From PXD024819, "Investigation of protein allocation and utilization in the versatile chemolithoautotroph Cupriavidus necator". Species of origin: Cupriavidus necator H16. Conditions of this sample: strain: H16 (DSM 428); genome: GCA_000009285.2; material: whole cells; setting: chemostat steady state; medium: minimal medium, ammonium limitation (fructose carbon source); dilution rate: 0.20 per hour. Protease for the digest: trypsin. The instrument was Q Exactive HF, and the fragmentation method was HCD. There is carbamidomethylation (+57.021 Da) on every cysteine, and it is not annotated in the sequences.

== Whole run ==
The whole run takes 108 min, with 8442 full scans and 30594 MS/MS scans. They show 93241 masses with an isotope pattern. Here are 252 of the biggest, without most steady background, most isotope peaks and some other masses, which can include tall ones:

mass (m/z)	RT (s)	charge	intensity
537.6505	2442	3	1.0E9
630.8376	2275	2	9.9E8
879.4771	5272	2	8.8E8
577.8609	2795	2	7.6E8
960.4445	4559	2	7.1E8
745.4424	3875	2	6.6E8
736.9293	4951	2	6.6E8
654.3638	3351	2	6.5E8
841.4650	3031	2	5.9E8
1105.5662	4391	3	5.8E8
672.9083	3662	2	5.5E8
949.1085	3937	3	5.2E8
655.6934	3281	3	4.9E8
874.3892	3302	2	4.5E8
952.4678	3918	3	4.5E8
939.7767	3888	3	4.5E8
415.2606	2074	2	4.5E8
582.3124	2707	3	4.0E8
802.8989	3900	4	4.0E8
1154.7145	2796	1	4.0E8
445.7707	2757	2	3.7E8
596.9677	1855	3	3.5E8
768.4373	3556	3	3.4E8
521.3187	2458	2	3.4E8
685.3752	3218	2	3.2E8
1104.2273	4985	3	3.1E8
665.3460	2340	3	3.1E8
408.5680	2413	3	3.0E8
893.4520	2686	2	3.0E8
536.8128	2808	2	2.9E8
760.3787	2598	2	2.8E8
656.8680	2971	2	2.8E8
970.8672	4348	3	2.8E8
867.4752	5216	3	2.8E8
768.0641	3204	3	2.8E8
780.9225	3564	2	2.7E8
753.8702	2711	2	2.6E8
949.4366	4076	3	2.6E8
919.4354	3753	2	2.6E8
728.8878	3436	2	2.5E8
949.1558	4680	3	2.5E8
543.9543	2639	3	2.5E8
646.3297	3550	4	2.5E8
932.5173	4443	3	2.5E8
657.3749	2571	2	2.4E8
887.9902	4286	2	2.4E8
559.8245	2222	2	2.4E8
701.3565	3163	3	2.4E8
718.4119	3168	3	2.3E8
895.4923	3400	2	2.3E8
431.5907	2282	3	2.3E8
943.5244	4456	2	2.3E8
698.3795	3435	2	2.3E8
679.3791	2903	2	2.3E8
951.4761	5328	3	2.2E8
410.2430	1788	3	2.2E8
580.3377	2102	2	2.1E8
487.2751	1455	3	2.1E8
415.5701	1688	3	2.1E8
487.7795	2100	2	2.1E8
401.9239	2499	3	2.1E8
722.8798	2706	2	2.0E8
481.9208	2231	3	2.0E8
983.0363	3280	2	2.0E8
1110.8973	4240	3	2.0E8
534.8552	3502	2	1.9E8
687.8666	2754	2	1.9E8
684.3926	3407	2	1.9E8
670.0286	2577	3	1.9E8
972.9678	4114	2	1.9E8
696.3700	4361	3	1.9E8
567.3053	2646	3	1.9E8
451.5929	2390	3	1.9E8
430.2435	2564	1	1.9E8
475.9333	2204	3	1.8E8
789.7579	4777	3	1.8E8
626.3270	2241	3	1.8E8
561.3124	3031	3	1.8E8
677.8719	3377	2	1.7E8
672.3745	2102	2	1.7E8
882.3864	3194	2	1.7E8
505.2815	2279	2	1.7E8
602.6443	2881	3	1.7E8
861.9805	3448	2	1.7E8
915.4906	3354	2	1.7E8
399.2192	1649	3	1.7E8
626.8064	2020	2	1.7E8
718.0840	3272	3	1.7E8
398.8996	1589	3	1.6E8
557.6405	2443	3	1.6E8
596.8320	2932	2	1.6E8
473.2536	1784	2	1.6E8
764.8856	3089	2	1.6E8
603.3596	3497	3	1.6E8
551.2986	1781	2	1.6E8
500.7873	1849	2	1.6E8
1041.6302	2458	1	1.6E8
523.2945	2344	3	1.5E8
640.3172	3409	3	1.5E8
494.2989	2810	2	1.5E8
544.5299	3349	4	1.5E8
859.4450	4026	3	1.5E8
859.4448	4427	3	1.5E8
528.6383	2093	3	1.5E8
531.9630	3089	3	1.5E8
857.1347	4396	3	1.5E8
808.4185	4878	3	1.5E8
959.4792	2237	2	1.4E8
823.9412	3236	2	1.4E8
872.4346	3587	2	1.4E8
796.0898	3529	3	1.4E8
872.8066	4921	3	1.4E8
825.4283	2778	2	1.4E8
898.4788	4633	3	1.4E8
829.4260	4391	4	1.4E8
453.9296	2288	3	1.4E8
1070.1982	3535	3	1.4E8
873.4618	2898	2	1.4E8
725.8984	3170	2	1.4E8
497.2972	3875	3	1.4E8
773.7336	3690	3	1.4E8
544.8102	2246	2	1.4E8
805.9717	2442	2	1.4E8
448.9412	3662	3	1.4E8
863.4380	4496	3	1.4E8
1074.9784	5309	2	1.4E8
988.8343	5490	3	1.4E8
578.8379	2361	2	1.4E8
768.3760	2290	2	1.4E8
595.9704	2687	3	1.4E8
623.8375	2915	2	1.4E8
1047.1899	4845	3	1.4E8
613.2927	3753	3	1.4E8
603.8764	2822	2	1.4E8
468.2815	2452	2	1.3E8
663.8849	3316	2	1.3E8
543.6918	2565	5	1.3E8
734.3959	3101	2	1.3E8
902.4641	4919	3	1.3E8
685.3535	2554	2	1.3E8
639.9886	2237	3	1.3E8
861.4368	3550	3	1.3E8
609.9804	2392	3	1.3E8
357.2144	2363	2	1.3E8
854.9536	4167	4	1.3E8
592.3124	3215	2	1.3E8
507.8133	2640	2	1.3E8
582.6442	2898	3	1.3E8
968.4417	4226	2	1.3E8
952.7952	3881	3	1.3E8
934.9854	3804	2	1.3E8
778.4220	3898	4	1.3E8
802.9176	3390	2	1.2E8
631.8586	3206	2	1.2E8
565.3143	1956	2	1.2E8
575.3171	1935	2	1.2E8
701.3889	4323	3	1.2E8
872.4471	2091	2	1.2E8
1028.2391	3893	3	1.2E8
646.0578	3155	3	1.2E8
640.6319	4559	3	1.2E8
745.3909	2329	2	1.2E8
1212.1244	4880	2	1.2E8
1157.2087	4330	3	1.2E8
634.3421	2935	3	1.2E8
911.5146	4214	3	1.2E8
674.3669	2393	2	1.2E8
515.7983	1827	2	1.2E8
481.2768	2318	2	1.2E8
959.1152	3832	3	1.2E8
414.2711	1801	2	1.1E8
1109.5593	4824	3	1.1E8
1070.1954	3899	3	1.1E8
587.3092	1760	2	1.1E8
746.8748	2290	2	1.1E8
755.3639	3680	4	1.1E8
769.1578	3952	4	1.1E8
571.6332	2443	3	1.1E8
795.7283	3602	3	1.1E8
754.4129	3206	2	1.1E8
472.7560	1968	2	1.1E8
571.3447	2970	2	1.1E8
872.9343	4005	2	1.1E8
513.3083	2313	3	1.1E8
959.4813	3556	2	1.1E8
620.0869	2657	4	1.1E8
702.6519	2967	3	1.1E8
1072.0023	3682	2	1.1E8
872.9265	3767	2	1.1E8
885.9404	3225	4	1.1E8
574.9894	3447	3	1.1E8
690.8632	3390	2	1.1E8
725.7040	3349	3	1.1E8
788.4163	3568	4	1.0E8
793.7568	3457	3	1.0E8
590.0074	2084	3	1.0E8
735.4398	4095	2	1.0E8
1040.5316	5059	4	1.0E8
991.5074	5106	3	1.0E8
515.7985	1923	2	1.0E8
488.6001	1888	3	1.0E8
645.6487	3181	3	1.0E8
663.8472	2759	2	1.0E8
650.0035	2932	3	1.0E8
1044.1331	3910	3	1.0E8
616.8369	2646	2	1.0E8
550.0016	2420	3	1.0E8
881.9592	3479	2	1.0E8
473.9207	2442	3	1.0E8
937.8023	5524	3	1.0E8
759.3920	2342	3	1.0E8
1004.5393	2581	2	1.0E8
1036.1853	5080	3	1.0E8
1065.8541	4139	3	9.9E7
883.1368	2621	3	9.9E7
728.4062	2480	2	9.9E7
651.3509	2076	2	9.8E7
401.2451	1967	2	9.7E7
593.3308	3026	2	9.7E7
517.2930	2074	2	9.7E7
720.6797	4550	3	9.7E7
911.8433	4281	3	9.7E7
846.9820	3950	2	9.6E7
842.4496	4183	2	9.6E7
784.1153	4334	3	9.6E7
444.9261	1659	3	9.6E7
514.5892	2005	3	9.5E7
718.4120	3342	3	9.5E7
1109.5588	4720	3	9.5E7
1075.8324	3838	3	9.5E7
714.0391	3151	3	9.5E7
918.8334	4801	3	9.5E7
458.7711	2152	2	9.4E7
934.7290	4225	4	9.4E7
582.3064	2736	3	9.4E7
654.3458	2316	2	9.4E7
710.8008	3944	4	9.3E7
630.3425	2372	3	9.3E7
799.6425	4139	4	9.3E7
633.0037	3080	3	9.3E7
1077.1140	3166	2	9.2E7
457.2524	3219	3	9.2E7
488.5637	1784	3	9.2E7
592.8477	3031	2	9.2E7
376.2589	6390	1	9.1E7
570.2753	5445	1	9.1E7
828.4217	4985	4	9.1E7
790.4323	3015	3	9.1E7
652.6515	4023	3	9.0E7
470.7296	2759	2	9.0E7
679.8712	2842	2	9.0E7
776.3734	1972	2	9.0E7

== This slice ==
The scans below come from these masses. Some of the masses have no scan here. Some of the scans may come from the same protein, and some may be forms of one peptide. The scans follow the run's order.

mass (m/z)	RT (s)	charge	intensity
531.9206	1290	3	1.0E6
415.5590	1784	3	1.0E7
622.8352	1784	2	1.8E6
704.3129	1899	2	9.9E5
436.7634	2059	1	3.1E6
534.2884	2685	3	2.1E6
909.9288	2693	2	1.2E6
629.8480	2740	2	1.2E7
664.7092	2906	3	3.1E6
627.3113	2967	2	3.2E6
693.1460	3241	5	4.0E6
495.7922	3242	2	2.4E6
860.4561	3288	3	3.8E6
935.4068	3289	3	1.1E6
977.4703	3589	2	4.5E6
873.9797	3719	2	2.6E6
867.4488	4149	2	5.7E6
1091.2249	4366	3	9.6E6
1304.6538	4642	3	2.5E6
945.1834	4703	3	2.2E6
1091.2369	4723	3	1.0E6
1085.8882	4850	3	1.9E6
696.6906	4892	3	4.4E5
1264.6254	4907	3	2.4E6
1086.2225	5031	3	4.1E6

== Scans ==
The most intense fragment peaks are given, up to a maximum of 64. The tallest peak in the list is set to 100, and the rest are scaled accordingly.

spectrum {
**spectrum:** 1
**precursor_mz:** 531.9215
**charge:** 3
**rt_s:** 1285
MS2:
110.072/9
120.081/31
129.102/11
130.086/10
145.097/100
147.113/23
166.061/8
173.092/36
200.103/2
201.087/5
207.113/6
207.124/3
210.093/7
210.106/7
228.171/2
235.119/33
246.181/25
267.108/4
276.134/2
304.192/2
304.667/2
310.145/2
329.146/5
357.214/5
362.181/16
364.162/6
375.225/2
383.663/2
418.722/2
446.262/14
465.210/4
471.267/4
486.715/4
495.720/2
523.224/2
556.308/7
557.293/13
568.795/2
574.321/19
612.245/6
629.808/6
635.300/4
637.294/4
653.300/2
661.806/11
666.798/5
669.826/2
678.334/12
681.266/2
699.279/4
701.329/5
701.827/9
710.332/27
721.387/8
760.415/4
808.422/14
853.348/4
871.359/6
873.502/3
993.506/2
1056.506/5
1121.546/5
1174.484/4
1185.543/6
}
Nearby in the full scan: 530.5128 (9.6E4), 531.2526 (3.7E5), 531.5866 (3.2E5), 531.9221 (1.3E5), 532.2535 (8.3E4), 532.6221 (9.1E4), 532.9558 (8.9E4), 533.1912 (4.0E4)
What it could be: no peptide assigned

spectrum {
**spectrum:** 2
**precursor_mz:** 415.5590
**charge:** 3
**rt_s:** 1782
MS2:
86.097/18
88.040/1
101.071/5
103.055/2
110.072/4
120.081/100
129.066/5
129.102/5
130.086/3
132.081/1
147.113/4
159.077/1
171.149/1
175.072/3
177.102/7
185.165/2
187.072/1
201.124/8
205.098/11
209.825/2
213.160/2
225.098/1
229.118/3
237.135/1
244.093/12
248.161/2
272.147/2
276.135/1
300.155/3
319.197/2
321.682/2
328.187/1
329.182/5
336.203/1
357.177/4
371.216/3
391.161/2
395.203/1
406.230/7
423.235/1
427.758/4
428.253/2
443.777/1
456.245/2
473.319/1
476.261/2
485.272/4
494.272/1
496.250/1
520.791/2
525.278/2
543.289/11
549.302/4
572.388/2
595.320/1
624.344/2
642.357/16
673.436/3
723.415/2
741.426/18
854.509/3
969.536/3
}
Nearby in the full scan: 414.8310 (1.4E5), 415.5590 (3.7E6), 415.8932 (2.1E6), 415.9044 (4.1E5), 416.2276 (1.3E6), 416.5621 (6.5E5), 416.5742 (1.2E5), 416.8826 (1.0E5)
What it could be:
- FGADIVVHSATK - confident
Source protein: O-succinylhomoserine sulfhydrylase (metB, Q0K8I3)
Fragment annotation:
- 147.113: y1
- 248.161: y2
- 319.197: y3
- 406.230: y4
- 543.289: y5
- 272.147: y5(2+)
- 642.357: y6
- 321.682: y6(2+)
- 741.426: y7
- 371.216: y7(2+)
- 854.509: y8
- 427.758: y8(2+)
- 969.536: y9
- 485.272: y9(2+)
- 520.791: y10(2+)
- 549.302: y11(2+)
- 205.098: b2
- 276.135: b3
- 391.161: b4
- 129.102: y1-H2O
- 130.086: y1-NH3
- 525.278: y5-H2O
- 624.344: y6-H2O
- 723.415: y7-H2O
- 177.102: a2
- 101.071: internal GA-CO
- 129.066: internal GA
- 159.077: internal SA
- 185.165: internal IV-CO
- 187.072: internal AD
- 201.124: internal DI-CO
- 213.160: internal IV
- 225.098: internal HS
- 229.118: internal DI
- 237.135: internal VH
- 244.093: internal GAD
- 300.155: internal ADI
- 328.187: internal DIV
- 336.203: internal VVH
- 357.177: internal GADI
- 395.203: internal VHSA
- 423.235: internal VVHS
- 86.097: immonium L/I
- 88.040: immonium D
- 110.072: immonium H
- 120.081: immonium F

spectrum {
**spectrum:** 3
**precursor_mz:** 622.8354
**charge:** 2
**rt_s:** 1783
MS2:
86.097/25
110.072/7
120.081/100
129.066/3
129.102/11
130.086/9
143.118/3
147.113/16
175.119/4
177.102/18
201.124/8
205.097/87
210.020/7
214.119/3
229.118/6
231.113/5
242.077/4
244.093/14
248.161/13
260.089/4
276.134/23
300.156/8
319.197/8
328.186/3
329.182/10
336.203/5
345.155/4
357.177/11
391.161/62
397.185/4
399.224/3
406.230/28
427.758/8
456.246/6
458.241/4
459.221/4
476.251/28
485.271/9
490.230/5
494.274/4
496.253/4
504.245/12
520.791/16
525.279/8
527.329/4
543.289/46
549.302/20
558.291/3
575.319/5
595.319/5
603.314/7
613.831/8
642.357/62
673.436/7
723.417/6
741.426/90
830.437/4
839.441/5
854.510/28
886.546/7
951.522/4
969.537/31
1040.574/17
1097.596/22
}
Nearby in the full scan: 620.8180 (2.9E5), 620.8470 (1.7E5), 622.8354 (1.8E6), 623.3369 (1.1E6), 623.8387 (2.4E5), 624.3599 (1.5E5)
The same neutral mass as scan 2, at another charge and at about the same time. The peaks in common include that scan's y6, y7, y8, y8(2+), y9, y9(2+), y10(2+) and y11(2+).
What it could be:
- FGADIVVHSATK - confident
Source protein: O-succinylhomoserine sulfhydrylase (metB, Q0K8I3)
Fragment annotation:
- 147.113: y1
- 248.161: y2
- 319.197: y3
- 406.230: y4
- 543.289: y5
- 642.357: y6
- 741.426: y7
- 854.510: y8
- 427.758: y8(2+)
- 969.537: y9
- 485.271: y9(2+)
- 1040.574: y10
- 520.791: y10(2+)
- 1097.596: y11
- 549.302: y11(2+)
- 205.097: b2
- 276.134: b3
- 391.161: b4
- 504.245: b5
- 603.314: b6
- 839.441: b8
- 129.102: y1-H2O
- 130.086: y1-NH3
- 525.279: y5-H2O
- 723.417: y7-H2O
- 951.522: y9-H2O
- 177.102: a2
- 476.251: a5
- 575.319: a6
- 613.831: precursor-H2O(2+)
- 129.066: internal GA
- 201.124: internal DI-CO
- 229.118: internal DI
- 244.093: internal GAD
- 300.156: internal ADI
- 328.186: internal DIV
- 336.203: internal VVH
- 357.177: internal GADI
- 397.185: internal HSAT
- 399.224: internal ADIV
- 86.097: immonium L/I
- 110.072: immonium H
- 120.081: immonium F

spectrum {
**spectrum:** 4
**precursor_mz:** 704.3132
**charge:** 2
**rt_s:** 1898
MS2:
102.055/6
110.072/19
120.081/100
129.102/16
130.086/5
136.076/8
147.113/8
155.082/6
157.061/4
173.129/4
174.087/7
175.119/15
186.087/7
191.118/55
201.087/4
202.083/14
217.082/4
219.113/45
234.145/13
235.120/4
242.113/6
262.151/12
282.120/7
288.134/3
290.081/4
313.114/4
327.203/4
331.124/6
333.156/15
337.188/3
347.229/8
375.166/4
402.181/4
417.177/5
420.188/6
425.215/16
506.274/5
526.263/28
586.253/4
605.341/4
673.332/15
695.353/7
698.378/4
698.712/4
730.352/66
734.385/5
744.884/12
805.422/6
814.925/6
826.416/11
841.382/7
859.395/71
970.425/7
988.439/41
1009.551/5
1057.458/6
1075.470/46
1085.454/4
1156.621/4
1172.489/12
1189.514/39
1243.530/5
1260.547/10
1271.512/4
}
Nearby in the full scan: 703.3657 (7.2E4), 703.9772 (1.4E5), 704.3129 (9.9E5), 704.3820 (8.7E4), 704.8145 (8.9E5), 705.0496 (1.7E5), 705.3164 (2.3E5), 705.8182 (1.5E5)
What it could be:
- FANSEEGFTYSR - confident
Source protein: O-succinylhomoserine sulfhydrylase (metB, Q0K8I3)
Fragment annotation:
- 175.119: y1
- 262.151: y2
- 425.215: y3
- 526.263: y4
- 673.332: y5
- 730.352: y6
- 859.395: y7
- 988.439: y8
- 1075.470: y9
- 1189.514: y10
- 1260.547: y11
- 219.113: b2
- 333.156: b3
- 420.188: b4
- 841.382: y7-H2O
- 970.425: y8-H2O
- 1057.458: y9-H2O
- 1172.489: y10-NH3
- 586.253: y10-H2O(2+)
- 1243.530: y11-NH3
- 402.181: b4-H2O
- 191.118: a2
- 174.087: internal NS-CO
- 186.087: internal AN
- 202.083: internal NS
- 217.082: internal SE
- 313.114: internal NSE-H2O
- 331.124: internal NSE
- 102.055: immonium E
- 120.081: immonium F
- 136.076: immonium Y

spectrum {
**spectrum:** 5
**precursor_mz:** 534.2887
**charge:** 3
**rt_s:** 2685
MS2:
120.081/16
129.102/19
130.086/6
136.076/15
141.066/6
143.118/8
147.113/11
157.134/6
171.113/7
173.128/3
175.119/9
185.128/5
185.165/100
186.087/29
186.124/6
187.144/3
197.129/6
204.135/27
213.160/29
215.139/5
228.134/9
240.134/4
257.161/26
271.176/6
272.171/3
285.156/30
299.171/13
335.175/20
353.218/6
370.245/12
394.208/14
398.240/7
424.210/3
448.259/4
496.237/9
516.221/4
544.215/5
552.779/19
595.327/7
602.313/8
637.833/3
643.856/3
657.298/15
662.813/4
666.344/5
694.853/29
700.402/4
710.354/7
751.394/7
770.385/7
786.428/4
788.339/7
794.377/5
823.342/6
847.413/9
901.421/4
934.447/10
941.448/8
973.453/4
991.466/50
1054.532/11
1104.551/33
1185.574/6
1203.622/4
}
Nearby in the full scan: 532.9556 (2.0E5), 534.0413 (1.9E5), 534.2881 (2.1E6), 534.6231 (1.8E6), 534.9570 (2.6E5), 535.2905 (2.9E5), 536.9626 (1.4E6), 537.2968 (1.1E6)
What it could be:
- VLGGAVLGSHDFIMGK - confident
Source protein: O-succinylhomoserine sulfhydrylase (metB, Q0K8I3)
Fragment annotation:
- 147.113: y1
- 204.135: y2
- 335.175: y3
- 448.259: y4
- 595.327: y5
- 710.354: y6
- 847.413: y7
- 424.210: y7(2+)
- 934.447: y8
- 991.466: y9
- 496.237: y9(2+)
- 1104.551: y10
- 552.779: y10(2+)
- 1203.622: y11
- 602.313: y11(2+)
- 637.833: y12(2+)
- 666.344: y13(2+)
- 694.853: y14(2+)
- 751.394: y15(2+)
- 213.160: b2
- 398.240: b5
- 129.102: y1-H2O
- 130.086: y1-NH3
- 186.124: y2-H2O
- 973.453: y9-H2O
- 185.165: a2
- 370.245: a5
- 143.118: internal LG-CO
- 171.113: internal LG
- 186.087: internal GGA
- 228.134: internal LGG
- 285.156: internal GGAV
- 299.171: internal LGGA
- 120.081: immonium F

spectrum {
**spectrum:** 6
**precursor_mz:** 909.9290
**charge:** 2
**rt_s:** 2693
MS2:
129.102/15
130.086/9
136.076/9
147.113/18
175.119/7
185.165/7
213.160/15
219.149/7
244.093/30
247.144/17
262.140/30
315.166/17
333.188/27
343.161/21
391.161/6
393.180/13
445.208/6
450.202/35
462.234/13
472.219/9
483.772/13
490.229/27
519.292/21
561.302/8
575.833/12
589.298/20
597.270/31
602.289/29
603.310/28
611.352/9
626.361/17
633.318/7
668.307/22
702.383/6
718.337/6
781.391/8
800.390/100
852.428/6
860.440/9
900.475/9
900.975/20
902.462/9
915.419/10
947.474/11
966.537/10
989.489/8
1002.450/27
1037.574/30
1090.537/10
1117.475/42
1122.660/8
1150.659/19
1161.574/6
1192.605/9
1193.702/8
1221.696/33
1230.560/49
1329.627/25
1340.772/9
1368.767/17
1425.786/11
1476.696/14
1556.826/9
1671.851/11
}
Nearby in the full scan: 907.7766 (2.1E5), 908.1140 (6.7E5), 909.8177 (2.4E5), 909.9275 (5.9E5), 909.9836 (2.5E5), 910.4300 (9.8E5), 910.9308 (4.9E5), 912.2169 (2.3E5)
What it could be:
- AGDVFVLDSDPTPGDGTR - confident
Source protein: Pyruvate kinase (pyk2, Q0K5R1)
Fragment annotation:
- 175.119: y1
- 333.188: y3
- 602.289: y6
- 800.390: y8
- 915.419: y9
- 1002.450: y10
- 1117.475: y11
- 1230.560: y12
- 1329.627: y13
- 1476.696: y14
- 244.093: b3
- 343.161: b4
- 490.229: b5
- 589.298: b6
- 702.383: b7
- 472.219: b5-H2O
- 315.166: a4
- 462.234: a5
- 561.302: a6
- 185.165: internal VL-CO
- 213.160: internal VL
- 219.149: internal VF-CO
- 247.144: internal VF
Probably co-isolated: RIINEPTAAALAFGMDK (2+), giving y1 147.113, y2 262.140, y3 393.180, y4 450.202, y5 597.270, b5 626.361, y6 668.307, y7 781.391, y8 852.428, b9 966.537, b10 1037.574, b11 1150.659, y12 1192.605, b12 1221.696, b13 1368.767, b14 1425.786, b15 1556.826, b16 1671.851

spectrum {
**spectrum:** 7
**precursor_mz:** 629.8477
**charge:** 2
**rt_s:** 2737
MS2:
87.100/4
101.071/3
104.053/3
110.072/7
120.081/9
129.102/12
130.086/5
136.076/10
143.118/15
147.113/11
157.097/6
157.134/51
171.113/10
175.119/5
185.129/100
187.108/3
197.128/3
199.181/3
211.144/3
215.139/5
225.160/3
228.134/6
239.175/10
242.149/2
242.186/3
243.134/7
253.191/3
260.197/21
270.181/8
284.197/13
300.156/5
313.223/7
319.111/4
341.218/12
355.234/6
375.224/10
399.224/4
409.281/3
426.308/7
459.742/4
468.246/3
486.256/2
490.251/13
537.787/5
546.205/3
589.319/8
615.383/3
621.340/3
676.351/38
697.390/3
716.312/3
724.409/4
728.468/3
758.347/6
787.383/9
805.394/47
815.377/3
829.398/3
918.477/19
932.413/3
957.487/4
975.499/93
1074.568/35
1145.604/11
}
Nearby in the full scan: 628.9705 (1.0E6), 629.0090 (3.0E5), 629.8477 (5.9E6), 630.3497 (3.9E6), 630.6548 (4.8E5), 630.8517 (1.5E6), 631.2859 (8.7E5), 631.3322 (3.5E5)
What it could be:
- LAVGLESVDDLK - confident
Source protein: O-succinylhomoserine sulfhydrylase (metB, Q0K8I3)
Fragment annotation:
- 147.113: y1
- 260.197: y2
- 375.224: y3
- 490.251: y4
- 589.319: y5
- 676.351: y6
- 805.394: y7
- 918.477: y8
- 459.742: y8(2+)
- 975.499: y9
- 1074.568: y10
- 537.787: y10(2+)
- 1145.604: y11
- 185.129: b2
- 284.197: b3
- 341.218: b4
- 129.102: y1-H2O
- 130.086: y1-NH3
- 242.186: y2-H2O
- 787.383: y7-H2O
- 957.487: y9-H2O
- 157.134: a2
- 313.223: a4
- 621.340: precursor-NH3(2+)
- 143.118: internal AV-CO
- 157.097: internal VG
- 171.113: internal AV
- 187.108: internal SV
- 215.139: internal LE-CO
- 228.134: internal AVG
- 243.134: internal LE
- 270.181: internal VGL
- 300.156: internal GLE
- 399.224: internal VGLE

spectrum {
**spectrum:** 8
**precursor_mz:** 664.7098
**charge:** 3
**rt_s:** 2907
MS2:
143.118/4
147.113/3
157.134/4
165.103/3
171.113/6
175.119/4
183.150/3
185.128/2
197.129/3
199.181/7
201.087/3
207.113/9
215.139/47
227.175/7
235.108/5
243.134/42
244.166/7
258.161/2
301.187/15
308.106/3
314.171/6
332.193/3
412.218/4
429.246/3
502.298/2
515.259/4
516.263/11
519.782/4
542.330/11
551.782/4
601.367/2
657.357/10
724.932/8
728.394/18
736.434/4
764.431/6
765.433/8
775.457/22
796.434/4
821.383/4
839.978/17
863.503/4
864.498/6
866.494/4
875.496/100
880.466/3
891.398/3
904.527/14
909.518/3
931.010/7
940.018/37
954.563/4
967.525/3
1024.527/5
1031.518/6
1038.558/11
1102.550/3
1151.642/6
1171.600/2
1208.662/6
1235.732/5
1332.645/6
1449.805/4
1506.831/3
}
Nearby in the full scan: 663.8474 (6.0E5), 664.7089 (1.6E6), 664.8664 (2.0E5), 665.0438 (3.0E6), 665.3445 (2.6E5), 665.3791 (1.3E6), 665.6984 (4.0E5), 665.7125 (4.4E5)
What it could be:
- IEAETGRPIAILADLQGPK - confident
Source protein: Pyruvate kinase (pyk2, Q0K5R1)
Fragment annotation:
- 147.113: y1
- 244.166: y2
- 301.187: y3
- 429.246: y4
- 542.330: y5
- 657.357: y6
- 728.394: y7
- 954.563: y9
- 1235.732: y12
- 724.932: y14(2+)
- 775.457: y15(2+)
- 839.978: y16(2+)
- 875.496: y17(2+)
- 940.018: y18(2+)
- 243.134: b2
- 314.171: b3
- 967.525: b9
- 1038.558: b10
- 519.782: b10(2+)
- 1151.642: b11
- 412.218: y4-NH3
- 866.494: y17-H2O(2+)
- 931.010: y18-H2O(2+)
- 215.139: a2
- 157.134: internal IA-CO
- 185.128: internal IA
- 199.181: internal IL-CO
- 201.087: internal EA
- 227.175: internal IL

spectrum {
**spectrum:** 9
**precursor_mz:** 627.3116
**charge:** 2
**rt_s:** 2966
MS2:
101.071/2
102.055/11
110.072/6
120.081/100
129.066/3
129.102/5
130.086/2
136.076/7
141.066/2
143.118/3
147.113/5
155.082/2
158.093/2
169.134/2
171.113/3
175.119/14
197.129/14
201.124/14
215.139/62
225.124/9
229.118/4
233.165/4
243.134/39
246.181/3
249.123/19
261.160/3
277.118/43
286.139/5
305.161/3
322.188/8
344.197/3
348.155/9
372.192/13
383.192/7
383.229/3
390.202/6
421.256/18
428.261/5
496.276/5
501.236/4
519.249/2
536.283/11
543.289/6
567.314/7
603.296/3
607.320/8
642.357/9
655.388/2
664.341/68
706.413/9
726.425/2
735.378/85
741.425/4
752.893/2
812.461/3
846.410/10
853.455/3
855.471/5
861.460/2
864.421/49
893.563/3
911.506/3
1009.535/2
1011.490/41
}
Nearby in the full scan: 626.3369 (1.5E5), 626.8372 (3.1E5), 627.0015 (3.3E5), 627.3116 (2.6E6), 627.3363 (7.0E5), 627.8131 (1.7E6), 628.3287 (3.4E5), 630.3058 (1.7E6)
What it could be:
- ELFEAGADVFR - confident
Source protein: Pyruvate kinase (pyk2, Q0K5R1)
Fragment annotation:
- 175.119: y1
- 322.188: y2
- 421.256: y3
- 536.283: y4
- 607.320: y5
- 664.341: y6
- 735.378: y7
- 864.421: y8
- 1011.490: y9
- 243.134: b2
- 390.202: b3
- 519.249: b4
- 158.093: y1-NH3
- 305.161: y2-NH3
- 846.410: y8-H2O
- 225.124: b2-H2O
- 372.192: b3-H2O
- 501.236: b4-H2O
- 102.055: a1
- 215.139: a2
- 101.071: internal AG-CO
- 129.066: internal AG
- 233.165: internal LF-CO
- 249.123: internal FE-CO
- 261.160: internal LF
- 277.118: internal FE
- 286.139: internal ADV
- 348.155: internal FEA
- 120.081: immonium F

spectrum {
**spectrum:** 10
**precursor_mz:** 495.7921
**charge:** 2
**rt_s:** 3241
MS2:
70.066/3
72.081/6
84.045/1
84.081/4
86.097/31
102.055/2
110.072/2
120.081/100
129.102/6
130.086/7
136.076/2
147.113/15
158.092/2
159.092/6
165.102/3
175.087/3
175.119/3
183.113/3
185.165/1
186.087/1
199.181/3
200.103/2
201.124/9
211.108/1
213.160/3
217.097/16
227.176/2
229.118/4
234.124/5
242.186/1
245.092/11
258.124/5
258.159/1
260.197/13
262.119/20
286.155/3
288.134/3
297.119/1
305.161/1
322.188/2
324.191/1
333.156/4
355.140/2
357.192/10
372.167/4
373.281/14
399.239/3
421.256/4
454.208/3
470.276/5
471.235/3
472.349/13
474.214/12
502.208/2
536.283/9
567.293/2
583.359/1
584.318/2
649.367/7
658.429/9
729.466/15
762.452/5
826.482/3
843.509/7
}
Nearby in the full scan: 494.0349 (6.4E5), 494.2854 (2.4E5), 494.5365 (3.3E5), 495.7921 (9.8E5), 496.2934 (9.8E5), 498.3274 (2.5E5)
What it could be:
- FNAWVLLK - confident
Source protein: O-succinylhomoserine sulfhydrylase (metB, Q0K8I3)
Fragment annotation:
- 147.113: y1
- 260.197: y2
- 373.281: y3
- 472.349: y4
- 658.429: y5
- 729.466: y6
- 843.509: y7
- 262.119: b2
- 333.156: b3
- 129.102: y1-H2O
- 130.086: y1-NH3
- 242.186: y2-H2O
- 826.482: y7-NH3
- 245.092: b2-NH3
- 502.208: b4-NH3
- 234.124: a2
- 305.161: a3
- 158.092: internal NA-CO
- 185.165: internal VL-CO
- 186.087: internal NA
- 199.181: internal LL-CO
- 213.160: internal VL
- 227.176: internal LL
- 258.124: internal AW
- 258.159: internal WV-CO
- 286.155: internal WV
- 357.192: internal AWV
- 372.167: internal NAW
- 399.239: internal WVL
- 470.276: internal AWVL
- 471.235: internal NAWV
- 72.081: immonium V
- 84.081: immonium K-NH3
- 86.097: immonium L/I
- 120.081: immonium F
- 159.092: immonium W

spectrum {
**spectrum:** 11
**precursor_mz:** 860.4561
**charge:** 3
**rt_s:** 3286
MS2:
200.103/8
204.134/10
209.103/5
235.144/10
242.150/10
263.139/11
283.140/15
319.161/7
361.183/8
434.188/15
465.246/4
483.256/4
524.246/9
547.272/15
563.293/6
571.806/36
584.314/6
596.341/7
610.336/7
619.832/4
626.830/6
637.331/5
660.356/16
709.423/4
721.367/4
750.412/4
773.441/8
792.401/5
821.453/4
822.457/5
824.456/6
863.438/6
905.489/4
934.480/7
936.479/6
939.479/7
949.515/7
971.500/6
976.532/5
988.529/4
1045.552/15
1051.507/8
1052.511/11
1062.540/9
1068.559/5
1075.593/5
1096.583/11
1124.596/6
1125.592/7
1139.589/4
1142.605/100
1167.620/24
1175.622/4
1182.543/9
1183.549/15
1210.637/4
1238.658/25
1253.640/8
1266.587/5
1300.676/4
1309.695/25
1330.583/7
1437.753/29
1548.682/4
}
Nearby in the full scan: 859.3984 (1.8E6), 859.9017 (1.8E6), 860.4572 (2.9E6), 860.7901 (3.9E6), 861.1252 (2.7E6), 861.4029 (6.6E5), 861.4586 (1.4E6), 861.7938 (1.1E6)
What it could be:
- VYLPHPELFAAAQPGQSLLIDDGK - confident
Source protein: Pyruvate kinase (pyk2, Q0K5R1)
Fragment annotation:
- 204.134: y2
- 319.161: y3
- 434.188: y4
- 547.272: y5
- 660.356: y6
- 773.441: y7
- 988.529: y9
- 1045.552: y10
- 1142.605: y11
- 571.806: y11(2+)
- 263.139: b2
- 610.336: b5
- 949.515: b8
- 1096.583: b9
- 1167.620: b10
- 584.314: b10(2+)
- 1238.658: b11
- 619.832: b11(2+)
- 1309.695: b12
- 1437.753: b13
- 971.500: y9-NH3
- 1124.596: y11-H2O
- 563.293: y11-NH3(2+)
- 1253.640: y12-NH3
- 626.830: y12-H2O(2+)
- 235.144: a2
- 200.103: internal AQ
- 283.140: internal QPG
- 483.256: internal PGQSL
- 596.341: internal PGQSLL
- 721.367: internal PHPELF
- 1125.592: y11-H2O M+1
Probably co-isolated: AVAFM(ox)MDDALLYGER (2+), giving b3 242.150, y3 361.183, y4 524.246, y5 637.331, y6 750.412, y7 821.453, y8 936.479, y9 1051.507, y10 1182.543

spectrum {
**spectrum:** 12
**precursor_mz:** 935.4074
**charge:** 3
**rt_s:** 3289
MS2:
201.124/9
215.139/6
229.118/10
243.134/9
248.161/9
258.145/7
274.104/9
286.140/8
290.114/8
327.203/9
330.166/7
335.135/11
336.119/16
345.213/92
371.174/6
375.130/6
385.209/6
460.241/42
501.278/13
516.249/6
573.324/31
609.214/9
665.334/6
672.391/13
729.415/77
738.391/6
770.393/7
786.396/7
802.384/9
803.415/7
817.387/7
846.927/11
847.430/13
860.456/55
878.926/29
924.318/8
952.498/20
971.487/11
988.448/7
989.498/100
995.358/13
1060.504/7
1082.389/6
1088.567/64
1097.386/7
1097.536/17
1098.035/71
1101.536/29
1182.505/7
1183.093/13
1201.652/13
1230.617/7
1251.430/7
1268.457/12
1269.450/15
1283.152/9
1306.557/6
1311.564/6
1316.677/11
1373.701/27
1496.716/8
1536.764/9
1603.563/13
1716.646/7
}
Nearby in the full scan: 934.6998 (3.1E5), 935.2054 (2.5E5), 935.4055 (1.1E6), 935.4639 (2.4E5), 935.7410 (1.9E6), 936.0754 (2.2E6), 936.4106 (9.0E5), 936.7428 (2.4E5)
What it could be: none found

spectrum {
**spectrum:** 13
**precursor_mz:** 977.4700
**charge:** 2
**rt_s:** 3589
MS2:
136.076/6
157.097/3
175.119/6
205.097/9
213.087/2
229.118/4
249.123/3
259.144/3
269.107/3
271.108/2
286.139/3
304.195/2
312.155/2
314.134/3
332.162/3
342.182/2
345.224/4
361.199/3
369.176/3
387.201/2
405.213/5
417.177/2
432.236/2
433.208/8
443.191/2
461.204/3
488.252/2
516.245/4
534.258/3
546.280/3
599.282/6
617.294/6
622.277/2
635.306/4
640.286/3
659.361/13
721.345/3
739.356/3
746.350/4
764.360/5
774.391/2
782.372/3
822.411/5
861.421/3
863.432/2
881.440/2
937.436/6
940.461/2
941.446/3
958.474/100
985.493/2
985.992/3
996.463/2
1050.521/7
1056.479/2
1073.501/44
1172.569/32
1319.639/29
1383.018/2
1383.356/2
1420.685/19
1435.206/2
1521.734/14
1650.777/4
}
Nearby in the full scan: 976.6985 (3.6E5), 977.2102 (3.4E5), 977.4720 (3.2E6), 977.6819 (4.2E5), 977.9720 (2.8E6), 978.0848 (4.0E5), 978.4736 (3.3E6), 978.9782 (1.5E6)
What it could be:
- FGVETTFVDPSDLNAWR - confident
Source protein: O-succinylhomoserine sulfhydrylase (metB, Q0K8I3)
Fragment annotation:
- 175.119: y1
- 361.199: y2
- 432.236: y3
- 546.280: y4
- 659.361: y5
- 774.391: y6
- 861.421: y7
- 958.474: y8
- 1073.501: y9
- 1172.569: y10
- 1319.639: y11
- 1420.685: y12
- 1521.734: y13
- 1650.777: y14
- 205.097: b2
- 433.208: b4
- 534.258: b5
- 635.306: b6
- 782.372: b7
- 881.440: b8
- 996.463: b9
- 940.461: y8-H2O
- 941.446: y8-NH3
- 1056.479: y9-NH3
- 516.245: b5-H2O
- 617.294: b6-H2O
- 764.360: b7-H2O
- 863.432: b8-H2O
- 405.213: a4
- 157.097: internal GV
- 213.087: internal DP
- 229.118: internal VE
- 249.123: internal TF
- 286.139: internal GVE
- 312.155: internal VDP

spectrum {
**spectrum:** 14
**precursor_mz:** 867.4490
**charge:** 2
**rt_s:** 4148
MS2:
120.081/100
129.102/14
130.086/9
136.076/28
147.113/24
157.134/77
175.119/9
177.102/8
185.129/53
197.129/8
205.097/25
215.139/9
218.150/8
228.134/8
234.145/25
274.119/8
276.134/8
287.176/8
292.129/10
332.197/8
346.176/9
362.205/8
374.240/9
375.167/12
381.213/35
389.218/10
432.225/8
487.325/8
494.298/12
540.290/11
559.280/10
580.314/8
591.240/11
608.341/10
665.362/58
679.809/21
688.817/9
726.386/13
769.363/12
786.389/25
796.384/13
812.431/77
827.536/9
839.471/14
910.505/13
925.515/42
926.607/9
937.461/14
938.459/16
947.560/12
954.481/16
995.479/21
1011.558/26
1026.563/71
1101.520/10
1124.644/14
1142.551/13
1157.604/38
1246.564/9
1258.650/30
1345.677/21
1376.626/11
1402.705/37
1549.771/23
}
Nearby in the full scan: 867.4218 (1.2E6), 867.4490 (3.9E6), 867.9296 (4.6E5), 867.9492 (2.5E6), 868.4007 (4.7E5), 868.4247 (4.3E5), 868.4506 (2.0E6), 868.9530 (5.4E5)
What it could be:
- AIFGSTMTLFGNIFSK - confident
Source protein: O-succinylhomoserine sulfhydrylase (metB, Q0K8I3)
Fragment annotation:
- 147.113: y1
- 234.145: y2
- 381.213: y3
- 494.298: y4
- 608.341: y5
- 665.362: y6
- 812.431: y7
- 925.515: y8
- 1026.563: y9
- 1157.604: y10
- 1258.650: y11
- 1345.677: y12
- 1402.705: y13
- 1549.771: y14
- 185.129: b2
- 332.197: b3
- 389.218: b4
- 129.102: y1-H2O
- 130.086: y1-NH3
- 157.134: a2
- 177.102: internal FG-CO
- 197.129: internal TL-H2O
- 205.097: internal FG
- 215.139: internal TL
- 228.134: internal NI
- 274.119: internal FGS-H2O
- 292.129: internal FGS
- 362.205: internal TLF
- 432.225: internal LFGN
- 120.081: immonium F

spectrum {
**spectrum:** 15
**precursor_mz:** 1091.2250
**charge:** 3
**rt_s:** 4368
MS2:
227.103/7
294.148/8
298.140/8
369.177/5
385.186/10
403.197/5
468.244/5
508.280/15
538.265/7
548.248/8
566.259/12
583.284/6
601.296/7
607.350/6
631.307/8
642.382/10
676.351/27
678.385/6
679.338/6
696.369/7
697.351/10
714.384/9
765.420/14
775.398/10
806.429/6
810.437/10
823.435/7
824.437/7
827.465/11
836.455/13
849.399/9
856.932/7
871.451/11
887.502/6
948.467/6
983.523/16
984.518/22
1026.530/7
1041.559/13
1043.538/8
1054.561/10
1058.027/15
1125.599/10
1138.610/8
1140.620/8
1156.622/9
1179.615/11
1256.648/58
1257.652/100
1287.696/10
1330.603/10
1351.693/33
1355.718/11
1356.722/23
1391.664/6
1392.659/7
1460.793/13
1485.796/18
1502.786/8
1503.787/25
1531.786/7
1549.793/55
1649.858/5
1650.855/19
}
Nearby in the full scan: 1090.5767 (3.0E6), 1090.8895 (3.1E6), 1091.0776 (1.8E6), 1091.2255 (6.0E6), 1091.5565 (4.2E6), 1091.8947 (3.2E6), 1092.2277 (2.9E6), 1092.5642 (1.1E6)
What it could be:
- GNQTSLLLTDLPFGTYPTPEAAFASAVTLM(ox)K isolated at M+1 - confident
Source protein: 3-methyl-2-oxobutanoate hydroxymethyltransferase (panB, Q0K762)
Fragment annotation:
- 294.148: y2
- 508.280: y4
- 607.350: y5
- 678.385: y6
- 765.420: y7
- 836.455: y8
- 983.523: y9
- 1054.561: y10
- 1125.599: y11
- 1351.693: y13
- 676.351: y13(2+)
- 1549.793: y15
- 775.398: y15(2+)
- 856.932: y16(2+)
- 1058.027: y20(2+)
- 601.296: b6
- 714.384: b7
- 827.465: b8
- 1043.538: b10
- 1156.622: b11
- 1287.696: y13-CH4SO
- 1485.796: y15-CH4SO
- 1531.786: y15-H2O
- 583.284: b6-H2O
- 696.369: b7-H2O
- 697.351: b7-NH3
- 810.437: b8-NH3
- 1138.610: b11-H2O
- 227.103: internal PE
- 298.140: internal PEA
- 369.177: internal PEAA
- 403.197: internal PFGT
- 566.259: internal PFGTY
- 984.518: y9 M+1

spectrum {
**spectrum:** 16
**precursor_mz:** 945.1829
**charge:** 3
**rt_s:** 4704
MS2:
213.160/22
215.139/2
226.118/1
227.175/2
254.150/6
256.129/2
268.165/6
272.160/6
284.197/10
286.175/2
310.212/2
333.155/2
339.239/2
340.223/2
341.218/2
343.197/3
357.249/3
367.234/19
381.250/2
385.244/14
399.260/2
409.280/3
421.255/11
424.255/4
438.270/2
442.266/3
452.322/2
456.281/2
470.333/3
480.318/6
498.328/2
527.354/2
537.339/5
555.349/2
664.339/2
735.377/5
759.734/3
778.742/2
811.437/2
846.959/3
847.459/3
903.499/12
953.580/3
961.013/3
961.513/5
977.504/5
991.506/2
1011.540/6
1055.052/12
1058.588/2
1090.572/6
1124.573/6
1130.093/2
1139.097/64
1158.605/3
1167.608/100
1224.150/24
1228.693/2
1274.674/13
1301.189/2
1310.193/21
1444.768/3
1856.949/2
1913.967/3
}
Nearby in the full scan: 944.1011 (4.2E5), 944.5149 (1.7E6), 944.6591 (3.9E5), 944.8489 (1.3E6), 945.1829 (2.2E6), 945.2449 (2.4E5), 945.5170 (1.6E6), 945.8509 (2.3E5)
What it could be:
- IVATLGPASTDIAVIRELFEAGADVFR isolated at M+2 - confident
Source protein: Pyruvate kinase (pyk2, Q0K5R1)
Fragment annotation:
- 421.255: y3
- 664.339: y6
- 735.377: y7
- 1124.573: y10
- 811.437: y14(2+)
- 846.959: y15(2+)
- 903.499: y16(2+)
- 961.013: y17(2+)
- 1011.540: y18(2+)
- 1055.052: y19(2+)
- 1090.572: y20(2+)
- 1139.097: y21(2+)
- 1167.608: y22(2+)
- 1224.150: y23(2+)
- 1274.674: y24(2+)
- 1310.193: y25(2+)
- 213.160: b2
- 284.197: b3
- 385.244: b4
- 498.328: b5
- 555.349: b6
- 1130.093: y21-H2O(2+)
- 1158.605: y22-H2O(2+)
- 1301.189: y25-H2O(2+)
- 367.234: b4-H2O
- 480.318: b5-H2O
- 537.339: b6-H2O
- 357.249: a4
- 470.333: a5
- 527.354: a6
- 215.139: internal TL
- 226.118: internal GPA
- 254.150: internal VAT-H2O
- 256.129: internal PAS
- 268.165: internal LGP
- 272.160: internal VAT
- 286.175: internal ATL
- 343.197: internal ATLG
- 847.459: y15(2+) M+1
- 961.513: y17(2+) M+1

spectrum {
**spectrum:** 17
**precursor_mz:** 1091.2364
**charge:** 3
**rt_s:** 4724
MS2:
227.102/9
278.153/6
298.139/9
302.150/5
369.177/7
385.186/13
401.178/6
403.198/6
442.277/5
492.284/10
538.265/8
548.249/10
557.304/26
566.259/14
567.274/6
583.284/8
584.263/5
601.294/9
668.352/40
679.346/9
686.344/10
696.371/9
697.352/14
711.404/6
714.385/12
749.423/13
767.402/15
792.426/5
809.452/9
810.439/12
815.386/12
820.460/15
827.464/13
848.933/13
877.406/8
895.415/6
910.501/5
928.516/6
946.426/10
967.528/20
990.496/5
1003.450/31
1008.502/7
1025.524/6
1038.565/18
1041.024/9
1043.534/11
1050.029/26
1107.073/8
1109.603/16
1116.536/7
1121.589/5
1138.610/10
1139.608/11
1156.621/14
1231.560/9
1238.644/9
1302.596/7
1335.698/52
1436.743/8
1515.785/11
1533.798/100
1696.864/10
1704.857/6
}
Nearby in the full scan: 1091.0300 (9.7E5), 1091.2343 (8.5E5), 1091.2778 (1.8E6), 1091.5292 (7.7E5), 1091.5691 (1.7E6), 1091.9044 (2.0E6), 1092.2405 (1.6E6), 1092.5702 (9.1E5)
What it could be:
- GNQTSLLLTDLP(ox)FGTYPTPEAAFASAVTLMK isolated at M+1 - probable
Source protein: 3-methyl-2-oxobutanoate hydroxymethyltransferase (panB, Q0K762)
Fragment annotation:
- 278.153: y2
- 492.284: y4
- 749.423: y7
- 820.460: y8
- 967.528: y9
- 1038.565: y10
- 1109.603: y11
- 1238.644: y12
- 1335.698: y13
- 668.352: y13(2+)
- 1436.743: y14
- 1533.798: y15
- 767.402: y15(2+)
- 1696.864: y16
- 848.933: y16(2+)
- 401.178: b4
- 601.294: b6
- 714.385: b7
- 827.464: b8
- 928.516: b9
- 1043.534: b10
- 1156.621: b11
- 1515.785: y15-H2O
- 583.284: b6-H2O
- 584.263: b6-NH3
- 696.371: b7-H2O
- 697.352: b7-NH3
- 809.452: b8-H2O
- 810.439: b8-NH3
- 910.501: b9-H2O
- 1025.524: b10-H2O
- 1138.610: b11-H2O
- 227.102: internal PE
- 298.139: internal PEA
- 369.177: internal PEAA
- 567.274: internal PTPEAA
- 1139.608: b11-H2O M+1

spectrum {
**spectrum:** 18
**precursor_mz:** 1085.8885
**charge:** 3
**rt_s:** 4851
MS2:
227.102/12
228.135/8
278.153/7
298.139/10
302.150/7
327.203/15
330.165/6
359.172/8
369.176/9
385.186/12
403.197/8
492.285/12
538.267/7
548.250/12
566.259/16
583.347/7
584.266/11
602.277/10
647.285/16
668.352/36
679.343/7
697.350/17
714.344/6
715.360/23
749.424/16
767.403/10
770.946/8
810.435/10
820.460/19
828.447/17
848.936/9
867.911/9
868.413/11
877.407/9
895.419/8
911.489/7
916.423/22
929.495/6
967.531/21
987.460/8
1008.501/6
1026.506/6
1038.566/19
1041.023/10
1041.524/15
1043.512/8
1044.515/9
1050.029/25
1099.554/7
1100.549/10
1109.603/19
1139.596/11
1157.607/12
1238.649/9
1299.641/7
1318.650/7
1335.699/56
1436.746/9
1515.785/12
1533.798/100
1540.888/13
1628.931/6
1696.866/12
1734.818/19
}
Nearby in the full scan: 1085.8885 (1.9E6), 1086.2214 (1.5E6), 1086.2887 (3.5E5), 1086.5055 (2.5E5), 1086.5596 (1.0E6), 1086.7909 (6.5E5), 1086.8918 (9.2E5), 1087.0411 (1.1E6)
What it could be:
- GN(deam)QTSLLLTDLPFGTYPTPEAAFASAVTLMK - probable
- GNQ(deam)TSLLLTDLPFGTYPTPEAAFASAVTLMK - unlikely
Source protein: 3-methyl-2-oxobutanoate hydroxymethyltransferase (panB, Q0K762)
Fragment annotation under the best match:
- 278.153: y2
- 492.285: y4
- 749.424: y7
- 820.460: y8
- 967.531: y9
- 1038.566: y10
- 1109.603: y11
- 1238.649: y12
- 1335.699: y13
- 668.352: y13(2+)
- 1436.746: y14
- 1533.798: y15
- 767.403: y15(2+)
- 1696.866: y16
- 848.936: y16(2+)
- 1050.029: y20(2+)
- 602.277: b6
- 715.360: b7
- 828.447: b8
- 929.495: b9
- 1044.515: b10
- 1157.607: b11
- 1515.785: y15-H2O
- 1041.023: y20-H2O(2+)
- 1041.524: y20-NH3(2+)
- 584.266: b6-H2O
- 697.350: b7-H2O
- 810.435: b8-H2O
- 911.489: b9-H2O
- 1026.506: b10-H2O
- 1139.596: b11-H2O
- 227.102: internal PE
- 298.139: internal PEA
- 302.150: internal PFG
- 330.165: internal LTD
- 369.176: internal PEAA
- 403.197: internal PFGT
- 566.259: internal PFGTY

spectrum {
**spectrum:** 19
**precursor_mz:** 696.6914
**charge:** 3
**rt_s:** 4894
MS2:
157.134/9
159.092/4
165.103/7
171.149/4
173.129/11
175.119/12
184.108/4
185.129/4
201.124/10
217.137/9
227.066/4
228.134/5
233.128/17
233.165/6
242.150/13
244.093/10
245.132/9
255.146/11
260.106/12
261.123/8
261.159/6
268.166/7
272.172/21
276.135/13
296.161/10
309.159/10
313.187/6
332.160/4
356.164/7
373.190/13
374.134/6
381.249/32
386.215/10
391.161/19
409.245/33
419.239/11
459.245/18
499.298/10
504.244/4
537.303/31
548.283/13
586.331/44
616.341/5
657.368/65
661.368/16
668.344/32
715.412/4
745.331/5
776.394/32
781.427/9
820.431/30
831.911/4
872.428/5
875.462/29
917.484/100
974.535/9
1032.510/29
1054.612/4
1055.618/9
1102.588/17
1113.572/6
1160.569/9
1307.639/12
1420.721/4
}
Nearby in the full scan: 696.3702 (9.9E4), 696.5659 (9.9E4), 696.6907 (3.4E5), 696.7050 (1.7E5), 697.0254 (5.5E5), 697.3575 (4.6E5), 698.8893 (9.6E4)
What it could be:
- (pyro)-QLAIQMIFQDPYASLNPR - confident
Source protein: ABC transporter ATP-binding protein (H16_A3294, Q0K6K3)
Fragment annotation:
- 175.119: y1
- 272.172: y2
- 386.215: y3
- 499.298: y4
- 586.331: y5
- 657.368: y6
- 820.431: y7
- 917.484: y8
- 459.245: y8(2+)
- 1032.510: y9
- 1160.569: y10
- 1307.639: y11
- 1420.721: y12
- 296.161: b3
- 409.245: b4
- 537.303: b5
- 668.344: b6
- 781.427: b7
- 255.146: y2-NH3
- 268.166: a3
- 381.249: a4
- 157.134: internal LA-CO
- 173.129: internal SL-CO
- 185.129: internal LA
- 201.124: internal SL
- 217.137: internal MI-CO
- 228.134: internal LN
- 233.128: internal PY-CO
- 233.165: internal IF-CO
- 242.150: internal IQ
- 244.093: internal QD
- 245.132: internal MI
- 260.106: internal QM
- 261.123: internal PY
- 261.159: internal IF
- 276.135: internal FQ
- 313.187: internal AIQ
- 332.160: internal PYA
- 373.190: internal IQM
- 391.161: internal FQD
- 504.244: internal IFQD

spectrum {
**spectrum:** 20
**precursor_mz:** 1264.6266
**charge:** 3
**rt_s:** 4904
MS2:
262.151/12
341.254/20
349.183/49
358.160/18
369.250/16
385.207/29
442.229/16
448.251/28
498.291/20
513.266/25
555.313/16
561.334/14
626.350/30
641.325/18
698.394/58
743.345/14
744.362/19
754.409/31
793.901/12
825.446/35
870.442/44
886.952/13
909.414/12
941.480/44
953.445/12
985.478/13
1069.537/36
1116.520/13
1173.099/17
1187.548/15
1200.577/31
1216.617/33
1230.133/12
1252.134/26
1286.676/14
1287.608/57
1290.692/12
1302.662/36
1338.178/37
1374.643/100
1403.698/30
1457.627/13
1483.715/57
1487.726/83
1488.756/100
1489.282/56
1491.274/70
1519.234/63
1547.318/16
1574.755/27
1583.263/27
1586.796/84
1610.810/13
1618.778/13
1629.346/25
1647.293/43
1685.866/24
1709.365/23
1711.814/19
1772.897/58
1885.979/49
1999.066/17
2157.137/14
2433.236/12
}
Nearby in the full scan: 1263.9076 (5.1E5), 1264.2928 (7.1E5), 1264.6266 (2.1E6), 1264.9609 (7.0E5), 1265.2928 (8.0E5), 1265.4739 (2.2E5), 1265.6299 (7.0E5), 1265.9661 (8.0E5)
What it could be:
- LAALEGAQACMATASGMSAILSVVLSSMQAGDHLVSSR isolated at M+1 - confident
Source protein: O-succinylhomoserine sulfhydrylase (metB, Q0K8I3)
Fragment annotation:
- 262.151: y2
- 349.183: y3
- 448.251: y4
- 561.334: y5
- 698.394: y6
- 870.442: y8
- 941.480: y9
- 1069.537: y10
- 1200.577: y11
- 1287.608: y12
- 1374.643: y13
- 1487.726: y14
- 744.362: y14(2+)
- 1586.796: y15
- 793.901: y15(2+)
- 1685.866: y16
- 1772.897: y17
- 886.952: y17(2+)
- 1885.979: y18
- 1999.066: y19
- 2157.137: y21
- 1173.099: y23(2+)
- 1216.617: y24(2+)
- 1252.134: y25(2+)
- 1302.662: y26(2+)
- 1338.178: y27(2+)
- 1403.698: y28(2+)
- 1483.715: y29(2+)
- 1519.234: y30(2+)
- 1583.263: y31(2+)
- 1618.778: y32(2+)
- 1647.293: y33(2+)
- 1711.814: y34(2+)
- 369.250: b4
- 498.291: b5
- 555.313: b6
- 626.350: b7
- 754.409: b8
- 825.446: b9
- 985.478: b10
- 1116.520: b11
- 1187.548: b12
- 1574.755: y31-NH3(2+)
- 341.254: a4
- 385.207: internal AALE

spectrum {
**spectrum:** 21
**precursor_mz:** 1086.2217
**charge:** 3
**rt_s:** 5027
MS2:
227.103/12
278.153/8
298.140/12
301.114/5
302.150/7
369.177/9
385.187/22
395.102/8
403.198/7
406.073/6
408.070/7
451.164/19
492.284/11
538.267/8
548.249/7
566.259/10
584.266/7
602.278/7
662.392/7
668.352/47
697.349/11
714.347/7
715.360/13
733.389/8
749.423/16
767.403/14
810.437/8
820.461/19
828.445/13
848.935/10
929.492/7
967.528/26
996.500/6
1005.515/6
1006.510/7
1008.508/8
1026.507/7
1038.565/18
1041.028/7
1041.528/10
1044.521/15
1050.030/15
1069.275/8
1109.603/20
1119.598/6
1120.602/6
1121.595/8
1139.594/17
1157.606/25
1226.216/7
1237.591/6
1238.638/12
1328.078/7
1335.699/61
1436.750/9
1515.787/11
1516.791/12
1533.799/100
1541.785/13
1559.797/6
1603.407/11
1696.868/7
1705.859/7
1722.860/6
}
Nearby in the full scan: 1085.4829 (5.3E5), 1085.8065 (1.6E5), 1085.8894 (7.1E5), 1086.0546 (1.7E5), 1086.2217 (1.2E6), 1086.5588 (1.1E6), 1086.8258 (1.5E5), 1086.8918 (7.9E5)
What it could be:
- GN(deam)QTSLLLTDLPFGTYPTPEAAFASAVTLMK isolated at M+1 - likely
- GNQ(deam)TSLLLTDLPFGTYPTPEAAFASAVTLMK isolated at M+1 - unlikely
Source protein: 3-methyl-2-oxobutanoate hydroxymethyltransferase (panB, Q0K762)
Fragment annotation under the best match:
- 278.153: y2
- 492.284: y4
- 662.392: y6
- 749.423: y7
- 820.461: y8
- 967.528: y9
- 1038.565: y10
- 1109.603: y11
- 1238.638: y12
- 1335.699: y13
- 668.352: y13(2+)
- 1436.750: y14
- 1533.799: y15
- 767.403: y15(2+)
- 1696.868: y16
- 848.935: y16(2+)
- 1050.030: y20(2+)
- 301.114: b3
- 602.278: b6
- 715.360: b7
- 828.445: b8
- 929.492: b9
- 1044.521: b10
- 1157.606: b11
- 1559.797: b15
- 1722.860: b16
- 1515.787: y15-H2O
- 1041.028: y20-H2O(2+)
- 584.266: b6-H2O
- 697.349: b7-H2O
- 810.437: b8-H2O
- 1026.507: b10-H2O
- 1139.594: b11-H2O
- 1541.785: b15-H2O
- 227.103: internal PE
- 298.140: internal PEA
- 302.150: internal PFG
- 369.177: internal PEAA
- 403.198: internal PFGT
- 566.259: internal PFGTY
- 1041.528: y20-H2O(2+) M+1
- 1516.791: y15-H2O M+1

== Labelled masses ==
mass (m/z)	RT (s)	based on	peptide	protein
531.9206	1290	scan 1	unknown	-
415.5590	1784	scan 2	FGADIVVHSATK	metB
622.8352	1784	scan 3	FGADIVVHSATK	metB
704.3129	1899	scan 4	FANSEEGFTYSR	metB
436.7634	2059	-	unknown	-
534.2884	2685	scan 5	VLGGAVLGSHDFIMGK	metB
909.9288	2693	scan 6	AGDVFVLDSDPTPGDGTR	pyk2
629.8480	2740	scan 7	LAVGLESVDDLK	metB
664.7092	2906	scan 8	IEAETGRPIAILADLQGPK	pyk2
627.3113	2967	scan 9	ELFEAGADVFR	pyk2
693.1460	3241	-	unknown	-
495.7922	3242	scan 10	FNAWVLLK	metB
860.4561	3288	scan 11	VYLPHPELFAAAQPGQSLLIDDGK	pyk2
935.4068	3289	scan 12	unknown	-
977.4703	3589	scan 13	FGVETTFVDPSDLNAWR	metB
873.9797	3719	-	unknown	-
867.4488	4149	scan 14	AIFGSTMTLFGNIFSK	metB
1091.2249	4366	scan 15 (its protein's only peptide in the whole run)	GNQTSLLLTDLPFGTYPTPEAAFASAVTLM(ox)K isolated at M+1	panB (rests on one peptide)
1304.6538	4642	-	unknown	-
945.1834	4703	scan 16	IVATLGPASTDIAVIRELFEAGADVFR isolated at M+2	pyk2
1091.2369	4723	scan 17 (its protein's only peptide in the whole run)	GNQTSLLLTDLP(ox)FGTYPTPEAAFASAVTLMK isolated at M+1	panB (rests on one peptide)
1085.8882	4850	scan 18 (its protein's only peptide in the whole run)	GN(deam)QTSLLLTDLPFGTYPTPEAAFASAVTLMK (site uncertain)	panB (rests on one peptide)
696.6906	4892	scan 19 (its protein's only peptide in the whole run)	(pyro)-QLAIQMIFQDPYASLNPR	ABC transporter ATP-binding protein (Q0K6K3) (rests on one peptide)
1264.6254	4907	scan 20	LAALEGAQACMATASGMSAILSVVLSSMQAGDHLVSSR isolated at M+1	metB
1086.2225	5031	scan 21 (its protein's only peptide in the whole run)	GN(deam)QTSLLLTDLPFGTYPTPEAAFASAVTLMK isolated at M+1 (uncertain)	panB (rests on one peptide)

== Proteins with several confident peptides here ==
- Scans 2, 3, 4, 5, 7, 10, 13, 14 and 20: 8 peptides of O-succinylhomoserine sulfhydrylase (metB, Q0K8I3). These scans cover residues 51-62, 75-145, 201-212, 220-235, 250-257 and 381-392 of its 401 residues.
- Scans 6, 8, 9, 11 and 16: 5 peptides of Pyruvate kinase (pyk2, Q0K5R1). These scans cover residues 9-35, 56-74 and 89-130 of its 487 residues.